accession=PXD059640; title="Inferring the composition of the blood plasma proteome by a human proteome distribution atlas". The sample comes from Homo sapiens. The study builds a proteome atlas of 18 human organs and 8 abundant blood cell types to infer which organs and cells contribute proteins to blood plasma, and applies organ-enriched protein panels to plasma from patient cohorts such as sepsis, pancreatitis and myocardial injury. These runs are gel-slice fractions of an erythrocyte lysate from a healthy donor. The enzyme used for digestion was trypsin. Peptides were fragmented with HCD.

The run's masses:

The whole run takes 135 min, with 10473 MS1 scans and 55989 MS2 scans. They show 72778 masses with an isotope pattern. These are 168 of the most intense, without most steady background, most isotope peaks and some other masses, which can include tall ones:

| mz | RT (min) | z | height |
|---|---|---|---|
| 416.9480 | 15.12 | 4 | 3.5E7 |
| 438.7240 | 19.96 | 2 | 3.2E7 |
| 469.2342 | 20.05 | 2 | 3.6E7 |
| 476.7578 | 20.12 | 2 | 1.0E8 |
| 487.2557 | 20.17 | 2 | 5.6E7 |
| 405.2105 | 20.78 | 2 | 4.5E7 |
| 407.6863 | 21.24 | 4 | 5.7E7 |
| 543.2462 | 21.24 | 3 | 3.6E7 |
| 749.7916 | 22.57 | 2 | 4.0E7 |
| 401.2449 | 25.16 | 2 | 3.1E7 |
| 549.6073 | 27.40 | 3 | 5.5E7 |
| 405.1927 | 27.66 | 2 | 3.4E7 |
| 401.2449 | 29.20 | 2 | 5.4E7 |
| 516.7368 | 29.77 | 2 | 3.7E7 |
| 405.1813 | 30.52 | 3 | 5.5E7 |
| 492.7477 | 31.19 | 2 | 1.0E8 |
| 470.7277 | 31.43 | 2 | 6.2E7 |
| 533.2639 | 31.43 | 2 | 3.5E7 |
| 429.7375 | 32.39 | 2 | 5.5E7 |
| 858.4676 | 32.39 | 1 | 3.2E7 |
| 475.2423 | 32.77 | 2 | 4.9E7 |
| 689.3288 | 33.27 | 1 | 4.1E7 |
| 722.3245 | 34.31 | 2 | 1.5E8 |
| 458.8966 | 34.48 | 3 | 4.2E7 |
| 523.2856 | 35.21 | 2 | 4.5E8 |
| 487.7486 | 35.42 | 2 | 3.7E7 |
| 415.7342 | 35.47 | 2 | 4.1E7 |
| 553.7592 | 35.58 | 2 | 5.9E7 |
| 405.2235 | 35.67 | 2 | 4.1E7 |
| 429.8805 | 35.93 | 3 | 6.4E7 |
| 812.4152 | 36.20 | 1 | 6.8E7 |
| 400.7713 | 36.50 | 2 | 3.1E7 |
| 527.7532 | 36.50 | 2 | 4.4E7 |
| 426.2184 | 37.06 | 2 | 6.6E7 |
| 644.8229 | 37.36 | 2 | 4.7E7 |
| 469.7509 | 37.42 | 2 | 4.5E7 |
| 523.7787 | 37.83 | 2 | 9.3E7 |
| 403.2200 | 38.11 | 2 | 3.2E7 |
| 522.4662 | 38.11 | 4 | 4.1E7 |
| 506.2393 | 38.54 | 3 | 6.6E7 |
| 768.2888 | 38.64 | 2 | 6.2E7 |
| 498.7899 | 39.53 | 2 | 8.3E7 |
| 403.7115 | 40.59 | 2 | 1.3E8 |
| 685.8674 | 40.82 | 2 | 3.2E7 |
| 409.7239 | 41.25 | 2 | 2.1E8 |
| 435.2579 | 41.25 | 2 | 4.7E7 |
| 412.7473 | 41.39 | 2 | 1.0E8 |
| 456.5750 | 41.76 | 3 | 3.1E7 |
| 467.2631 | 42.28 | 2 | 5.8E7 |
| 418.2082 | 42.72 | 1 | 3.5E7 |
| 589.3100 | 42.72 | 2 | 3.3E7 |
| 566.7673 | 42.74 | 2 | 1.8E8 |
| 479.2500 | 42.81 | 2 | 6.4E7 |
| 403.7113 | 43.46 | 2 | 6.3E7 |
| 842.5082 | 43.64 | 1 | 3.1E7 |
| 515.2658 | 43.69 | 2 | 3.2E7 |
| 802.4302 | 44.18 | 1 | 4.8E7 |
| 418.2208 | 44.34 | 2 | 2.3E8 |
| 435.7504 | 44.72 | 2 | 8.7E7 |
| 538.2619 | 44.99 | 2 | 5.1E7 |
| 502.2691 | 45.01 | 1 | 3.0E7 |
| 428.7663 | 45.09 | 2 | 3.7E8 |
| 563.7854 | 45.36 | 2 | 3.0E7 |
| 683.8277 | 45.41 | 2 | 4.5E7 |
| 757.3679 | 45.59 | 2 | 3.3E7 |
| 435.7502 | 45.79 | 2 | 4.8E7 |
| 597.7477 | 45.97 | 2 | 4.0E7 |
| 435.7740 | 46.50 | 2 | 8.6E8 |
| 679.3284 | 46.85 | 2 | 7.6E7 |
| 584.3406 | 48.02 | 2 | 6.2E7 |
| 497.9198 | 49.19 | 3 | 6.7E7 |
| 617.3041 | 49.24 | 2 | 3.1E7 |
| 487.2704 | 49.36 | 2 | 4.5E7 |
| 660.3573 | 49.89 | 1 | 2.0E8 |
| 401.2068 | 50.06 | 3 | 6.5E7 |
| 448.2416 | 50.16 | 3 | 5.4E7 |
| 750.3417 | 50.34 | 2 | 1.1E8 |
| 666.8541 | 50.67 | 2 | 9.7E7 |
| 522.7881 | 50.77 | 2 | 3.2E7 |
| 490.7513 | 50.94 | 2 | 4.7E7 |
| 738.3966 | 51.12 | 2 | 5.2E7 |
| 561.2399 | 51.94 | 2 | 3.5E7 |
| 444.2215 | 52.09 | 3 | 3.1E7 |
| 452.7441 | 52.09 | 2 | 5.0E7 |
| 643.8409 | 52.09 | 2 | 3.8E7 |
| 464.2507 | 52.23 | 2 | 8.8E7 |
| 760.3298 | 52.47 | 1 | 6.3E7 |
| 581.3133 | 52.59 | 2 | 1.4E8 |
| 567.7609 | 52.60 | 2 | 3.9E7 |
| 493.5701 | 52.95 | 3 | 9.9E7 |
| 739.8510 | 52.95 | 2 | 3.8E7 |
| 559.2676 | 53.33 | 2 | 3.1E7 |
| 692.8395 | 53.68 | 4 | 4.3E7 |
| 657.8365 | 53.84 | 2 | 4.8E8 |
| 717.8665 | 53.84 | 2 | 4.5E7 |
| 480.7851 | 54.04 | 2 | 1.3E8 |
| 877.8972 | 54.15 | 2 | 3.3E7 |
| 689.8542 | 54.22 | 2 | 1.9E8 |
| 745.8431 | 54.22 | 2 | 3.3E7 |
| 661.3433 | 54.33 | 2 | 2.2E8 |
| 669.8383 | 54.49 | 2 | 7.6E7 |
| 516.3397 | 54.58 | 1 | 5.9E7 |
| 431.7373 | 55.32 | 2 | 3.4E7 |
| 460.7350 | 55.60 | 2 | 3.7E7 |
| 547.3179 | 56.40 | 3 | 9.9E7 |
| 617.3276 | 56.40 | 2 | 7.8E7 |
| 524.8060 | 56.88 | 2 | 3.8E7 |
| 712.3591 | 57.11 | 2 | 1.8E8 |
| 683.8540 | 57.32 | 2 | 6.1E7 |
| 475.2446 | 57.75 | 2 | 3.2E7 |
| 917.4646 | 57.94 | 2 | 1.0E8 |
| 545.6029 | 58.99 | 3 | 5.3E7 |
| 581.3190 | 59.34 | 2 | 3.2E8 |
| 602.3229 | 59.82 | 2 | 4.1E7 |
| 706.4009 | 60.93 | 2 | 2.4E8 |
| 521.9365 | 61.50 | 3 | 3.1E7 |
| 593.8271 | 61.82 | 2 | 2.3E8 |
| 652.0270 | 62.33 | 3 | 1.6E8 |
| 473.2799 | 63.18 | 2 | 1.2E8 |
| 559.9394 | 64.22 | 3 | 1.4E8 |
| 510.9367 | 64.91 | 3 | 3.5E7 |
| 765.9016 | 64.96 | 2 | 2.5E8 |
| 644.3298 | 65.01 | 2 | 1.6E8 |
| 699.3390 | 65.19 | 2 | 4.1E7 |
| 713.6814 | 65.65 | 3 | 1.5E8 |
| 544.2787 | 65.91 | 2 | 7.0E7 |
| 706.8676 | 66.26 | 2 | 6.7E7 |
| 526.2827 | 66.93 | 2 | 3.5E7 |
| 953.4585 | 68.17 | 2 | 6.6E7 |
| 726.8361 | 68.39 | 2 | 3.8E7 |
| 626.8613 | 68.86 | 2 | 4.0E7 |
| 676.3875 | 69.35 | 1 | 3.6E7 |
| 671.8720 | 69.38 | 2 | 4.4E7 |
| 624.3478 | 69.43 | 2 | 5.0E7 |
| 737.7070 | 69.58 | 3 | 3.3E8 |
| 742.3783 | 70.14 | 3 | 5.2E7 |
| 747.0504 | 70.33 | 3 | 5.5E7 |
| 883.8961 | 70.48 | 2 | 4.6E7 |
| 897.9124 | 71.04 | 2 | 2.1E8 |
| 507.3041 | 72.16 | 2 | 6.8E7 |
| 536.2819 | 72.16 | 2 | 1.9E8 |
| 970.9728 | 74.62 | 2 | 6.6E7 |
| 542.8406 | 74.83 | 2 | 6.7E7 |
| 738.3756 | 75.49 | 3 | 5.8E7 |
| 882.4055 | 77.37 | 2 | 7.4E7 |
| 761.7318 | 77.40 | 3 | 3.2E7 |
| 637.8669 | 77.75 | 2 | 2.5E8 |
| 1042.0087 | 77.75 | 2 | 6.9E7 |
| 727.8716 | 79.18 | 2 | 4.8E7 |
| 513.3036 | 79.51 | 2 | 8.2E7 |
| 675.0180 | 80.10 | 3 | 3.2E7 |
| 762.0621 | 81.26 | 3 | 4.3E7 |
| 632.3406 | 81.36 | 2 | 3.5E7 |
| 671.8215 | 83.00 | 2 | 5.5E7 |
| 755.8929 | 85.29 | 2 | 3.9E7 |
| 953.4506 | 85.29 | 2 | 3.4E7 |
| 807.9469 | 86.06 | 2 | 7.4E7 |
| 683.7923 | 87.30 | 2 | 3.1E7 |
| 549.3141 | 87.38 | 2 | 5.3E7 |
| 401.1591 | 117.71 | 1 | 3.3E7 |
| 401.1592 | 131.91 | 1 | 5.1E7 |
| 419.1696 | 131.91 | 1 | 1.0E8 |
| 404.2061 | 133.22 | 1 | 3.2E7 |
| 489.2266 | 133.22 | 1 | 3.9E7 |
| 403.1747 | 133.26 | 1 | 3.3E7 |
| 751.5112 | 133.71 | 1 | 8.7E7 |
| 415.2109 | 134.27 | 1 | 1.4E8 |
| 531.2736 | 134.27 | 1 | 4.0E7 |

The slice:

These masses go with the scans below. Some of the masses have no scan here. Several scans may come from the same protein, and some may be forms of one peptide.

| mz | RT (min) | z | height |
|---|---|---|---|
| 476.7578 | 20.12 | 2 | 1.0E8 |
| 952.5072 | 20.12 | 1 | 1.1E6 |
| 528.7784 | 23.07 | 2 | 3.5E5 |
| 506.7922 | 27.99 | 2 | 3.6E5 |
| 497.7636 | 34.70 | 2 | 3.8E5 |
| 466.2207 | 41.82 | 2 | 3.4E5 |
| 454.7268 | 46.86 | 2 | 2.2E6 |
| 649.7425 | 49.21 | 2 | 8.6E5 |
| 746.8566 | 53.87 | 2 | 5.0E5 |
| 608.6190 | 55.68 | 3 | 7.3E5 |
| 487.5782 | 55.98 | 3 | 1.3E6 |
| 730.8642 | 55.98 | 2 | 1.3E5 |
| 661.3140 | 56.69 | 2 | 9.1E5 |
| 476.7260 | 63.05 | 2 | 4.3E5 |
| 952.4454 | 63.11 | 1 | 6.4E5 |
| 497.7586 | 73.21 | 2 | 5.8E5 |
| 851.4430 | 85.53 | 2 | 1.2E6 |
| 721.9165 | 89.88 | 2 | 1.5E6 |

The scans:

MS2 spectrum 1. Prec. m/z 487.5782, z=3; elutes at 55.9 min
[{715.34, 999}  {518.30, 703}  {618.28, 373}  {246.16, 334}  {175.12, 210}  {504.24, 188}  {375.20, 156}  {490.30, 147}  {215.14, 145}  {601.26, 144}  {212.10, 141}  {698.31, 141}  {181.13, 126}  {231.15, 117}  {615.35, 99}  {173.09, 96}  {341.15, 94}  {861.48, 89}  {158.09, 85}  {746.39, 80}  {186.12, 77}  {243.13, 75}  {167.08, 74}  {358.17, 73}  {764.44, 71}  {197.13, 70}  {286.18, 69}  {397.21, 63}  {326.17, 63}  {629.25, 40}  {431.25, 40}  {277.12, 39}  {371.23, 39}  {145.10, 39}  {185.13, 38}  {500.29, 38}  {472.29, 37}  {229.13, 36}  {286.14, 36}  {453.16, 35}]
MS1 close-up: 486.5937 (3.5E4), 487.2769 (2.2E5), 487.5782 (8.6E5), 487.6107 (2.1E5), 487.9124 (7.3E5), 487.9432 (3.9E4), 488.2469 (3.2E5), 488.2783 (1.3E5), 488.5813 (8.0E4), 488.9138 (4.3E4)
Possible identities:
1. KIEFPMPNEEAR (0.99)
Assigned peaks: 715.34: y6, 518.30: b4, 618.28: y5, 246.16: y2, 175.12: y1, 504.24: y4, 375.20: y3, 490.30: a4, 215.14: int IE-CO, 601.26: y5-NH3, 212.10: int PN, 698.31: y6-NH3, 615.35: b5, 341.15: int PNE, 158.09: y1-NH3, 746.39: b6, 243.13: int IE, 358.17: y6(2+), 277.12: int EF, 371.23: b3, 500.29: b4-H2O, 229.13: y2-NH3

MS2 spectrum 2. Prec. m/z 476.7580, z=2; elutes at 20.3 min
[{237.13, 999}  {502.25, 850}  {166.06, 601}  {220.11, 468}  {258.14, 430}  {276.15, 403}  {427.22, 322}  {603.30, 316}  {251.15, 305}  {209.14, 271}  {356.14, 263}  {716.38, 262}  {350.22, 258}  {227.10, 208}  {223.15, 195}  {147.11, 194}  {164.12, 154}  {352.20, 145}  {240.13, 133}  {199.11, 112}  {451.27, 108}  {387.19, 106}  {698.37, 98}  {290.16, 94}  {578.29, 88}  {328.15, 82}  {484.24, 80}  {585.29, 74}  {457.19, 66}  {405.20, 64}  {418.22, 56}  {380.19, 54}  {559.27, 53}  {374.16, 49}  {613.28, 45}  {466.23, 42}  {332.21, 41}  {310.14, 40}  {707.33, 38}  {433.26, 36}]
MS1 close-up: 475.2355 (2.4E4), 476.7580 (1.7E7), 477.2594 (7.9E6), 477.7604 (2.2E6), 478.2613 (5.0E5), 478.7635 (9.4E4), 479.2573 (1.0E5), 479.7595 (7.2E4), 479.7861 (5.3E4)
Possible identities:
1. VHLTPEEK (0.99)
Assigned peaks: 237.13: b2, 502.25: y4, 258.14: y2-H2O, 276.15: y2, 427.22: y7(2+), 603.30: y5, 251.15: int HL, 209.14: a2, 356.14: int PEE, 716.38: y6, 350.22: b3, 227.10: int PE, 223.15: int HL-CO, 147.11: y1, 352.20: int HLT, 199.11: int TP, 451.27: b4, 387.19: y3-H2O, 698.37: y6-H2O, 328.15: int TPE, 484.24: y4-H2O, 585.29: y5-H2O, 457.19: int TPEE, 405.20: y3, 418.22: y7-H2O(2+), 332.21: b3-H2O, 310.14: int TPE-H2O, 433.26: b4-H2O

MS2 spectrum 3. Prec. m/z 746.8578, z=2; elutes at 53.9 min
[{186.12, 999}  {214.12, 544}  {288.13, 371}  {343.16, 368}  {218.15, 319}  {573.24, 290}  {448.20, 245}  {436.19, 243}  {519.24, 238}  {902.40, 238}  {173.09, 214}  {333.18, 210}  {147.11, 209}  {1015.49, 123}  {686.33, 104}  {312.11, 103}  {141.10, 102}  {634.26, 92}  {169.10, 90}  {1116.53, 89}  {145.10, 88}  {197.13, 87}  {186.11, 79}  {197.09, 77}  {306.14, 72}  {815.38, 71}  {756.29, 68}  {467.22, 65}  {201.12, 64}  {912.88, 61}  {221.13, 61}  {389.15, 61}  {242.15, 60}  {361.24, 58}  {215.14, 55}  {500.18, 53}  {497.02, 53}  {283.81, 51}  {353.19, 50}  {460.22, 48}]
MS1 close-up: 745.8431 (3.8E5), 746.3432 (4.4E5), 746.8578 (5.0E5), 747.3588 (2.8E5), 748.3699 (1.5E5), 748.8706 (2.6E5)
Possible identities: no confident match

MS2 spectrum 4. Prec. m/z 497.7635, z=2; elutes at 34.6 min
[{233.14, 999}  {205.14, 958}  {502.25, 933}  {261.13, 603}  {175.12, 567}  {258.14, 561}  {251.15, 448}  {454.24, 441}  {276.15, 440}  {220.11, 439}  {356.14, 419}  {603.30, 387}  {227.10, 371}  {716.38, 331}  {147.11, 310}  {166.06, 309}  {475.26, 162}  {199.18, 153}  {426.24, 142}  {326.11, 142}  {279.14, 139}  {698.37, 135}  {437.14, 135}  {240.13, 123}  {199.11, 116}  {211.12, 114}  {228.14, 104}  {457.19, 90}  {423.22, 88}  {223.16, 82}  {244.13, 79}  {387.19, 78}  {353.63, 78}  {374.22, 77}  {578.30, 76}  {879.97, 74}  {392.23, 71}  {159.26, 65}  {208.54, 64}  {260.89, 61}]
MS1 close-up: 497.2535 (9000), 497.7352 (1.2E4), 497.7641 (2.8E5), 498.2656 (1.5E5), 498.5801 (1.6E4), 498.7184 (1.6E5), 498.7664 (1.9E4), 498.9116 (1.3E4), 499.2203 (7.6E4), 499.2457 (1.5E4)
Compared with scan 2, the neutral mass is about 42.01 Da heavier. Recurring here: that scan's y1, y2, y4, y5 and y6. Shifted by that mass: that scan's b2 to 279.14, b3 to 392.23.
Possible identities:
1. [+42.0106]-VHLTPEEK (0.99)
Assigned peaks: 502.25: y4, 261.13: b2-H2O, 258.14: y2-H2O, 251.15: a2, 276.15: y2, 356.14: int PEE, 603.30: y5, 227.10: int PE, 716.38: y6, 147.11: y1, 475.26: b4-H2O, 279.14: b2, 698.37: y6-H2O, 199.11: int TP, 457.19: int TPEE, 387.19: y3-H2O, 374.22: b3-H2O, 392.23: b3

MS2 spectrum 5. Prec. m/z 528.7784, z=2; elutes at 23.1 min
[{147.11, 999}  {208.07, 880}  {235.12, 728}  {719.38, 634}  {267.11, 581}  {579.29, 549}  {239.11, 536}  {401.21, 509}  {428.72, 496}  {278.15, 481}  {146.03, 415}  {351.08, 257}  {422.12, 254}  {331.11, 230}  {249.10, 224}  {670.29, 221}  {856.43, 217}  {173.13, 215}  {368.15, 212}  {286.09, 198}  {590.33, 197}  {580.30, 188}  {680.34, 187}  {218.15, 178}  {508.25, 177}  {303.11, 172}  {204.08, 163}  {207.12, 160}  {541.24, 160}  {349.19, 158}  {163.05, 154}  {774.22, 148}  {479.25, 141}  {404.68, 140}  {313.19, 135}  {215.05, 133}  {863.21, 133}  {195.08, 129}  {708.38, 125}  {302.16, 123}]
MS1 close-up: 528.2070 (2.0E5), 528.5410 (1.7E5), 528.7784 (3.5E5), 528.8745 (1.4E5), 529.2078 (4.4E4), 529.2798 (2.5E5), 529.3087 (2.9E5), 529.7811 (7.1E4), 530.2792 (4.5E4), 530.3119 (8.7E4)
Possible identities:
1. VTHELQAMK (0.99)
Assigned peaks: 147.11: y1, 719.38: y6, 428.72: y7(2+), 278.15: y2, 856.43: y7, 173.13: a2, 590.33: y5, 580.30: b5, 508.25: int HELQ, 349.19: y3, 479.25: y8(2+), 313.19: int LQA

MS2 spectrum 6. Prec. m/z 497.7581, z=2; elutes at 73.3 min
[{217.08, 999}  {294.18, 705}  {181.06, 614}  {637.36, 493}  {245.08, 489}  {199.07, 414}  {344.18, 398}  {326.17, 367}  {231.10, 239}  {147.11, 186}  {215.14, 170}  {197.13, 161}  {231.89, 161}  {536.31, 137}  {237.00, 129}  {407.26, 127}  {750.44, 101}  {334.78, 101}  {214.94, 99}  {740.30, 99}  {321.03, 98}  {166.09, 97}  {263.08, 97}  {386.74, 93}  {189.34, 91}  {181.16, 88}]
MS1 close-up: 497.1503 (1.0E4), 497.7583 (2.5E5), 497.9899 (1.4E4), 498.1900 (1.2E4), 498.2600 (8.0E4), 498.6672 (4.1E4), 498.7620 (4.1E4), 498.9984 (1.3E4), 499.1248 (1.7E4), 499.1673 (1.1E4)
Possible identities:
1. DELTEIFK (0.99)
Assigned peaks: 217.08: a2, 294.18: y2, 637.36: y5, 245.08: b2, 344.18: int ELT, 326.17: int ELT-H2O, 231.10: int TE, 147.11: y1, 215.14: int LT, 197.13: int LT-H2O, 536.31: y4, 407.26: y3, 750.44: y6

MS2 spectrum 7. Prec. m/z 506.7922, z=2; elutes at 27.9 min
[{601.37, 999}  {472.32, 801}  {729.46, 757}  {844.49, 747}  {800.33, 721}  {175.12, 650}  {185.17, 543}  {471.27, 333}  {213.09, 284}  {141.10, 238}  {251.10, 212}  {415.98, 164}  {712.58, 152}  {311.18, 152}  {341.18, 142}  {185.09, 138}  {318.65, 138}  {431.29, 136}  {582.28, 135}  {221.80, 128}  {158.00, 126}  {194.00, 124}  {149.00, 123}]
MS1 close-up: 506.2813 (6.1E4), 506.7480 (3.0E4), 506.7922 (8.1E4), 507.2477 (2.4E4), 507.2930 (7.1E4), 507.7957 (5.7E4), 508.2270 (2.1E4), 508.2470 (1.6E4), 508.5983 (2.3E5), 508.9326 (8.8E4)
Possible identities:
1. APDKEAILR (0.99)
Assigned peaks: 601.37: y5, 472.32: y4, 729.46: y6, 844.49: y7, 175.12: y1, 471.27: y8(2+), 213.09: int PD, 141.10: a2, 185.09: int PD-CO

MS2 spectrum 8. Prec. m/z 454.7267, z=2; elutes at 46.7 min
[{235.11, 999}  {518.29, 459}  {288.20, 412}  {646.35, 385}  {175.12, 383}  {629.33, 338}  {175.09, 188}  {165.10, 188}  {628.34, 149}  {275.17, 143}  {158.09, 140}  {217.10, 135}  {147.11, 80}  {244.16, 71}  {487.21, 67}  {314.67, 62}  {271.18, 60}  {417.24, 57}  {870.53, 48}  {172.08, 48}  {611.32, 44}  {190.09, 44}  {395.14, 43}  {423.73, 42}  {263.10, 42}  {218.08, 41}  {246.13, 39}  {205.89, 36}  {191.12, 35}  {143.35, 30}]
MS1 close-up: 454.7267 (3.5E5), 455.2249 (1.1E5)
Possible identities:
1. DFQTELR (0.99)
Assigned peaks: 235.11: a2, 518.29: y4, 288.20: y2, 646.35: y5, 175.12: y1, 629.33: y5-NH3, 628.34: y5-H2O, 158.09: y1-NH3, 314.67: y5-H2O(2+), 271.18: y2-NH3, 417.24: y3, 263.10: b2

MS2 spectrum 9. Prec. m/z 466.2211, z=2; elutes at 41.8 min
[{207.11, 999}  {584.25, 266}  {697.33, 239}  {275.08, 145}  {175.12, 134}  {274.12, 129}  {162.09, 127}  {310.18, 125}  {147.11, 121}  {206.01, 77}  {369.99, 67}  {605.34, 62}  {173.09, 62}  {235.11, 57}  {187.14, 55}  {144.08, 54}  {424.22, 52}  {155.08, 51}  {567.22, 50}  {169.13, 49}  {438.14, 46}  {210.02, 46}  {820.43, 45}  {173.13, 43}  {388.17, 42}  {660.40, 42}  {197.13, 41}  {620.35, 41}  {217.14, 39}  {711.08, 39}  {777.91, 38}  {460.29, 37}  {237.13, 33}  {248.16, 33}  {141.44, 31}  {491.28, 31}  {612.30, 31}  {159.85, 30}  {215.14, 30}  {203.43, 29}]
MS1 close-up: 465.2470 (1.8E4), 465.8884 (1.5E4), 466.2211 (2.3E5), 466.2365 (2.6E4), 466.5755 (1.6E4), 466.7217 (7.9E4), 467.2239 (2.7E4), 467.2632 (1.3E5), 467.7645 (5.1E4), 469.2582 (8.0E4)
Possible identities:
1. SFIC[+57.0215]NYK (0.99)
Assigned peaks: 207.11: a2, 584.25: y4, 697.33: y5, 275.08: int C[+57.0215]N, 274.12: int IC[+57.0215], 310.18: y2, 147.11: y1, 235.11: b2, 424.22: y3, 567.22: y4-NH3, 438.14: int C[+57.0215]NY, 388.17: int IC[+57.0215]N

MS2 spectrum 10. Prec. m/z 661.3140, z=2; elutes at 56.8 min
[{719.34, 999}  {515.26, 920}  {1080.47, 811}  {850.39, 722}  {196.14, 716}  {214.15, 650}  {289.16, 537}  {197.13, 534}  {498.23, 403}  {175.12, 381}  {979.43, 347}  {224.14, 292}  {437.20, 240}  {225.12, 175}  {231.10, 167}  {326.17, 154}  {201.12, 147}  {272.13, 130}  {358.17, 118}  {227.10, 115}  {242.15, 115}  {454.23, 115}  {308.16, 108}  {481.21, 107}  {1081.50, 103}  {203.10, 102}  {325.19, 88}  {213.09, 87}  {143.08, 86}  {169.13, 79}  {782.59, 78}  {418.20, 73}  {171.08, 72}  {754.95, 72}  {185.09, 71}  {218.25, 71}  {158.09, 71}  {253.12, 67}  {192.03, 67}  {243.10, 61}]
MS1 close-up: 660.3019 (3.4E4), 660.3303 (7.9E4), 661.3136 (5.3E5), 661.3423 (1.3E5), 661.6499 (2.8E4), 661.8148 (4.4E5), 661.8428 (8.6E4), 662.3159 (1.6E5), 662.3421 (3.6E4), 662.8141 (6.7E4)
Possible identities:
1. QLTEMGFPENR (0.99)
Assigned peaks: 719.34: y6, 515.26: y4, 1080.47: y9, 850.39: y7, 214.15: a2, 289.16: y2, 498.23: y4-NH3, 175.12: y1, 979.43: y8, 224.14: b2-H2O, 225.12: b2-NH3, 231.10: int TE, 326.17: b3-NH3, 272.13: y2-NH3, 227.10: int PE, 242.15: b2, 454.23: b4-H2O, 481.21: y8-H2O(2+), 203.10: int TE-CO, 325.19: b3-H2O, 213.09: int TE-H2O, 418.20: y3, 158.09: y1-NH3

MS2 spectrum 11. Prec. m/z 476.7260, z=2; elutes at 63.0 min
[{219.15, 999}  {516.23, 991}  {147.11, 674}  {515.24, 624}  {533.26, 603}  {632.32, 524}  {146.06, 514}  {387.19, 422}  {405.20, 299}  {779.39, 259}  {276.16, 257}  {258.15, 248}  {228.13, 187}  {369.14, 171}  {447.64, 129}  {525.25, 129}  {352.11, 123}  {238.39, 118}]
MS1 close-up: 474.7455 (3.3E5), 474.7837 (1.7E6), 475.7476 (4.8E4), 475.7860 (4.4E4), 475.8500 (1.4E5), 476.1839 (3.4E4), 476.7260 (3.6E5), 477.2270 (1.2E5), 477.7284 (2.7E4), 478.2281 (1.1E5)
Possible identities:
1. [+42.0106]-MFVQEEK (0.99)
Assigned peaks: 516.23: y4-NH3, 147.11: y1, 515.24: y4-H2O, 533.26: y4, 632.32: y5, 146.06: a1, 387.19: y3-H2O, 405.20: y3, 779.39: y6, 276.16: y2, 258.15: y2-H2O, 228.13: int VQ

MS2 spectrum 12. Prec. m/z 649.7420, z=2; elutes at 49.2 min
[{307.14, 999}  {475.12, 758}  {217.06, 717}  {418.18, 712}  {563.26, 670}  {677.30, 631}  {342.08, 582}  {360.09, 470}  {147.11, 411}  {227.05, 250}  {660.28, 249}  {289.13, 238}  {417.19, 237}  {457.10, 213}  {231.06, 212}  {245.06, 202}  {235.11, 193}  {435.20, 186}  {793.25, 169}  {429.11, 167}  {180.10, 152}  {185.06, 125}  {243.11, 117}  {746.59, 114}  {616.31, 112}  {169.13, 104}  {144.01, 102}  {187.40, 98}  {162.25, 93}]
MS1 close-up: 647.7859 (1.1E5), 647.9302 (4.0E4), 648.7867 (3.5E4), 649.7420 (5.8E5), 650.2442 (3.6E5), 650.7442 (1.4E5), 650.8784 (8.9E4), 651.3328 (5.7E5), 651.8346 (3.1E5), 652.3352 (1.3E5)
Possible identities:
1. C[+39.9949]TDDFNGAQC[+57.0215]K (0.75)
2. other (0.25)
Assigned peaks: 307.14: y2, 475.12: b4, 217.06: a2, 418.18: y3-NH3, 563.26: y5, 677.30: y6, 342.08: b3-H2O, 360.09: b3, 147.11: y1, 227.05: b2-H2O, 660.28: y6-NH3, 289.13: y2-H2O, 417.19: y3-H2O, 457.10: b4-H2O, 231.06: int DD, 245.06: b2, 435.20: y3, 793.25: b7, 243.11: int NGA

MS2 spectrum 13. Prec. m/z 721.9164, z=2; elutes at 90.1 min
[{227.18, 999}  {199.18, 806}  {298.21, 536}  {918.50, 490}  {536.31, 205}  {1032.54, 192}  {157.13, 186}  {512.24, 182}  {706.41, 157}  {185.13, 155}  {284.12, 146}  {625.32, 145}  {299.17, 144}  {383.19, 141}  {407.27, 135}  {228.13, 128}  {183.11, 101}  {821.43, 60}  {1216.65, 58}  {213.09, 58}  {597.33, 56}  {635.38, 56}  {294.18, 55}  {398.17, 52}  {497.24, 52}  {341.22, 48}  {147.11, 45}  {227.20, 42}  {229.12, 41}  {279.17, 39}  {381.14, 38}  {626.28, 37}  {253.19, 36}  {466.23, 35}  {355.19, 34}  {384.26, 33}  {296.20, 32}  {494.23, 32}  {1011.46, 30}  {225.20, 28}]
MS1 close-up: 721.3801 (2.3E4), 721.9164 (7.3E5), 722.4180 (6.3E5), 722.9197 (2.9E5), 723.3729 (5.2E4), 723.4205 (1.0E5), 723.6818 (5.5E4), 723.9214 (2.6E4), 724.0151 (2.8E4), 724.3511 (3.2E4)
Possible identities:
1. LLALNPDAVELFK (0.99)
Assigned peaks: 227.18: b2, 199.18: a2, 298.21: b3, 918.50: y8, 536.31: y4, 1032.54: y9, 157.13: int LA-CO, 512.24: int PDAVE, 706.41: y6, 185.13: int LA, 284.12: int PDA, 625.32: int PDAVEL, 299.17: int ALN, 383.19: int PDAV, 407.27: y3, 228.13: int LN, 821.43: y7, 1216.65: y11, 213.09: int PD, 635.38: y5, 294.18: y2, 398.17: int NPDA, 147.11: y1, 229.12: int VE

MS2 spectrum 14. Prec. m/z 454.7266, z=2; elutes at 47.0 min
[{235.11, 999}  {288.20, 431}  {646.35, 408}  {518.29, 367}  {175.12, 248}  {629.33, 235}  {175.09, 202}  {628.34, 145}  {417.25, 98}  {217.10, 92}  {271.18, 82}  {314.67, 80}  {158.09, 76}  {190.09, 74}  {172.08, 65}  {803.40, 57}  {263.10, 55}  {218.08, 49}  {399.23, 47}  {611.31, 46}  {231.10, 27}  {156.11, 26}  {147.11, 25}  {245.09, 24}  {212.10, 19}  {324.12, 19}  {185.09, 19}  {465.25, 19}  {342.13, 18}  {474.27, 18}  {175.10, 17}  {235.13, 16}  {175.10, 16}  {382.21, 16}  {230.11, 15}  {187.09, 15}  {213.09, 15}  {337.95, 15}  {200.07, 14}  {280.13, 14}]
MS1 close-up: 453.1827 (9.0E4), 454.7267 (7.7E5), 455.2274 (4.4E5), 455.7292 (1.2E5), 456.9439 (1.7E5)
Same precursor as scan 8 and at about the same time. The peaks in common include scan 8's b2, y1, y2, y3, y4 and y5.
Possible identities:
1. DFQTELR (0.99)
Assigned peaks: 235.11: a2, 288.20: y2, 646.35: y5, 518.29: y4, 175.12: y1, 629.33: y5-NH3, 628.34: y5-H2O, 417.25: y3, 271.18: y2-NH3, 314.67: y5-H2O(2+), 158.09: y1-NH3, 263.10: b2, 399.23: y3-H2O, 231.10: int TE, 245.09: b2-H2O, 212.10: int QT-H2O, 230.11: int QT, 213.09: int TE-H2O

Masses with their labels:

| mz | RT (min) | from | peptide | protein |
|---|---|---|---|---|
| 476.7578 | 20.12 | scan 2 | VHLTPEEK | HBB (or a close relative) |
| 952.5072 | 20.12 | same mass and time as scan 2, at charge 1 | VHLTPEEK | HBB (or a close relative) |
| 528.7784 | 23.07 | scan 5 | VTHELQAMK | PSMC3 |
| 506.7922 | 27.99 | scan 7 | APDKEAILR | UBAC1 |
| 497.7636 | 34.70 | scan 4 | [+42.0106]-VHLTPEEK | HBB (or a close relative) |
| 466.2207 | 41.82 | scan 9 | SFIC[+57.0215]NYK | ATXN3 (or a close relative) |
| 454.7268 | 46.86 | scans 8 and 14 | DFQTELR | UBAC1 |
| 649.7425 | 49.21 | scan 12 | C[+39.9949]TDDFNGAQC[+57.0215]K (uncertain) | PSMC3, if the peptide is right |
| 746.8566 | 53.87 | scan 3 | unknown | - |
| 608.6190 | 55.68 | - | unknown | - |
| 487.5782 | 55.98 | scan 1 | KIEFPMPNEEAR | PSMC3 |
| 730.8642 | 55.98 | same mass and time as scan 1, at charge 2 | KIEFPMPNEEAR | PSMC3 |
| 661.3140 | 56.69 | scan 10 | QLTEMGFPENR | UBAC1 |
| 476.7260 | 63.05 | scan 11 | [+42.0106]-MFVQEEK | UBAC1 |
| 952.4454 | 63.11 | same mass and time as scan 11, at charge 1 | [+42.0106]-MFVQEEK | UBAC1 |
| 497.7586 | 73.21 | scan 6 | DELTEIFK | UBAC1 |
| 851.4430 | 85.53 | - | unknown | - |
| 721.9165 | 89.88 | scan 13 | LLALNPDAVELFK | UBAC1 |

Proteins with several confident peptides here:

- Scans 1 and 5: 2 peptides of 26S proteasome regulatory subunit 6A (PSMC3, P17980). These scans cover residues 62-70 and 351-362 of its 439 residues. Scan 12 may belong here too.
- Scans 6, 7, 8, 10, 11, 13 and 14: 6 peptides of Ubiquitin-associated domain-containing protein 1 (UBAC1, Q9BSL1). These scans cover residues 1-7, 118-126, 147-153, 166-178, 199-209 and 272-279 of its 405 residues.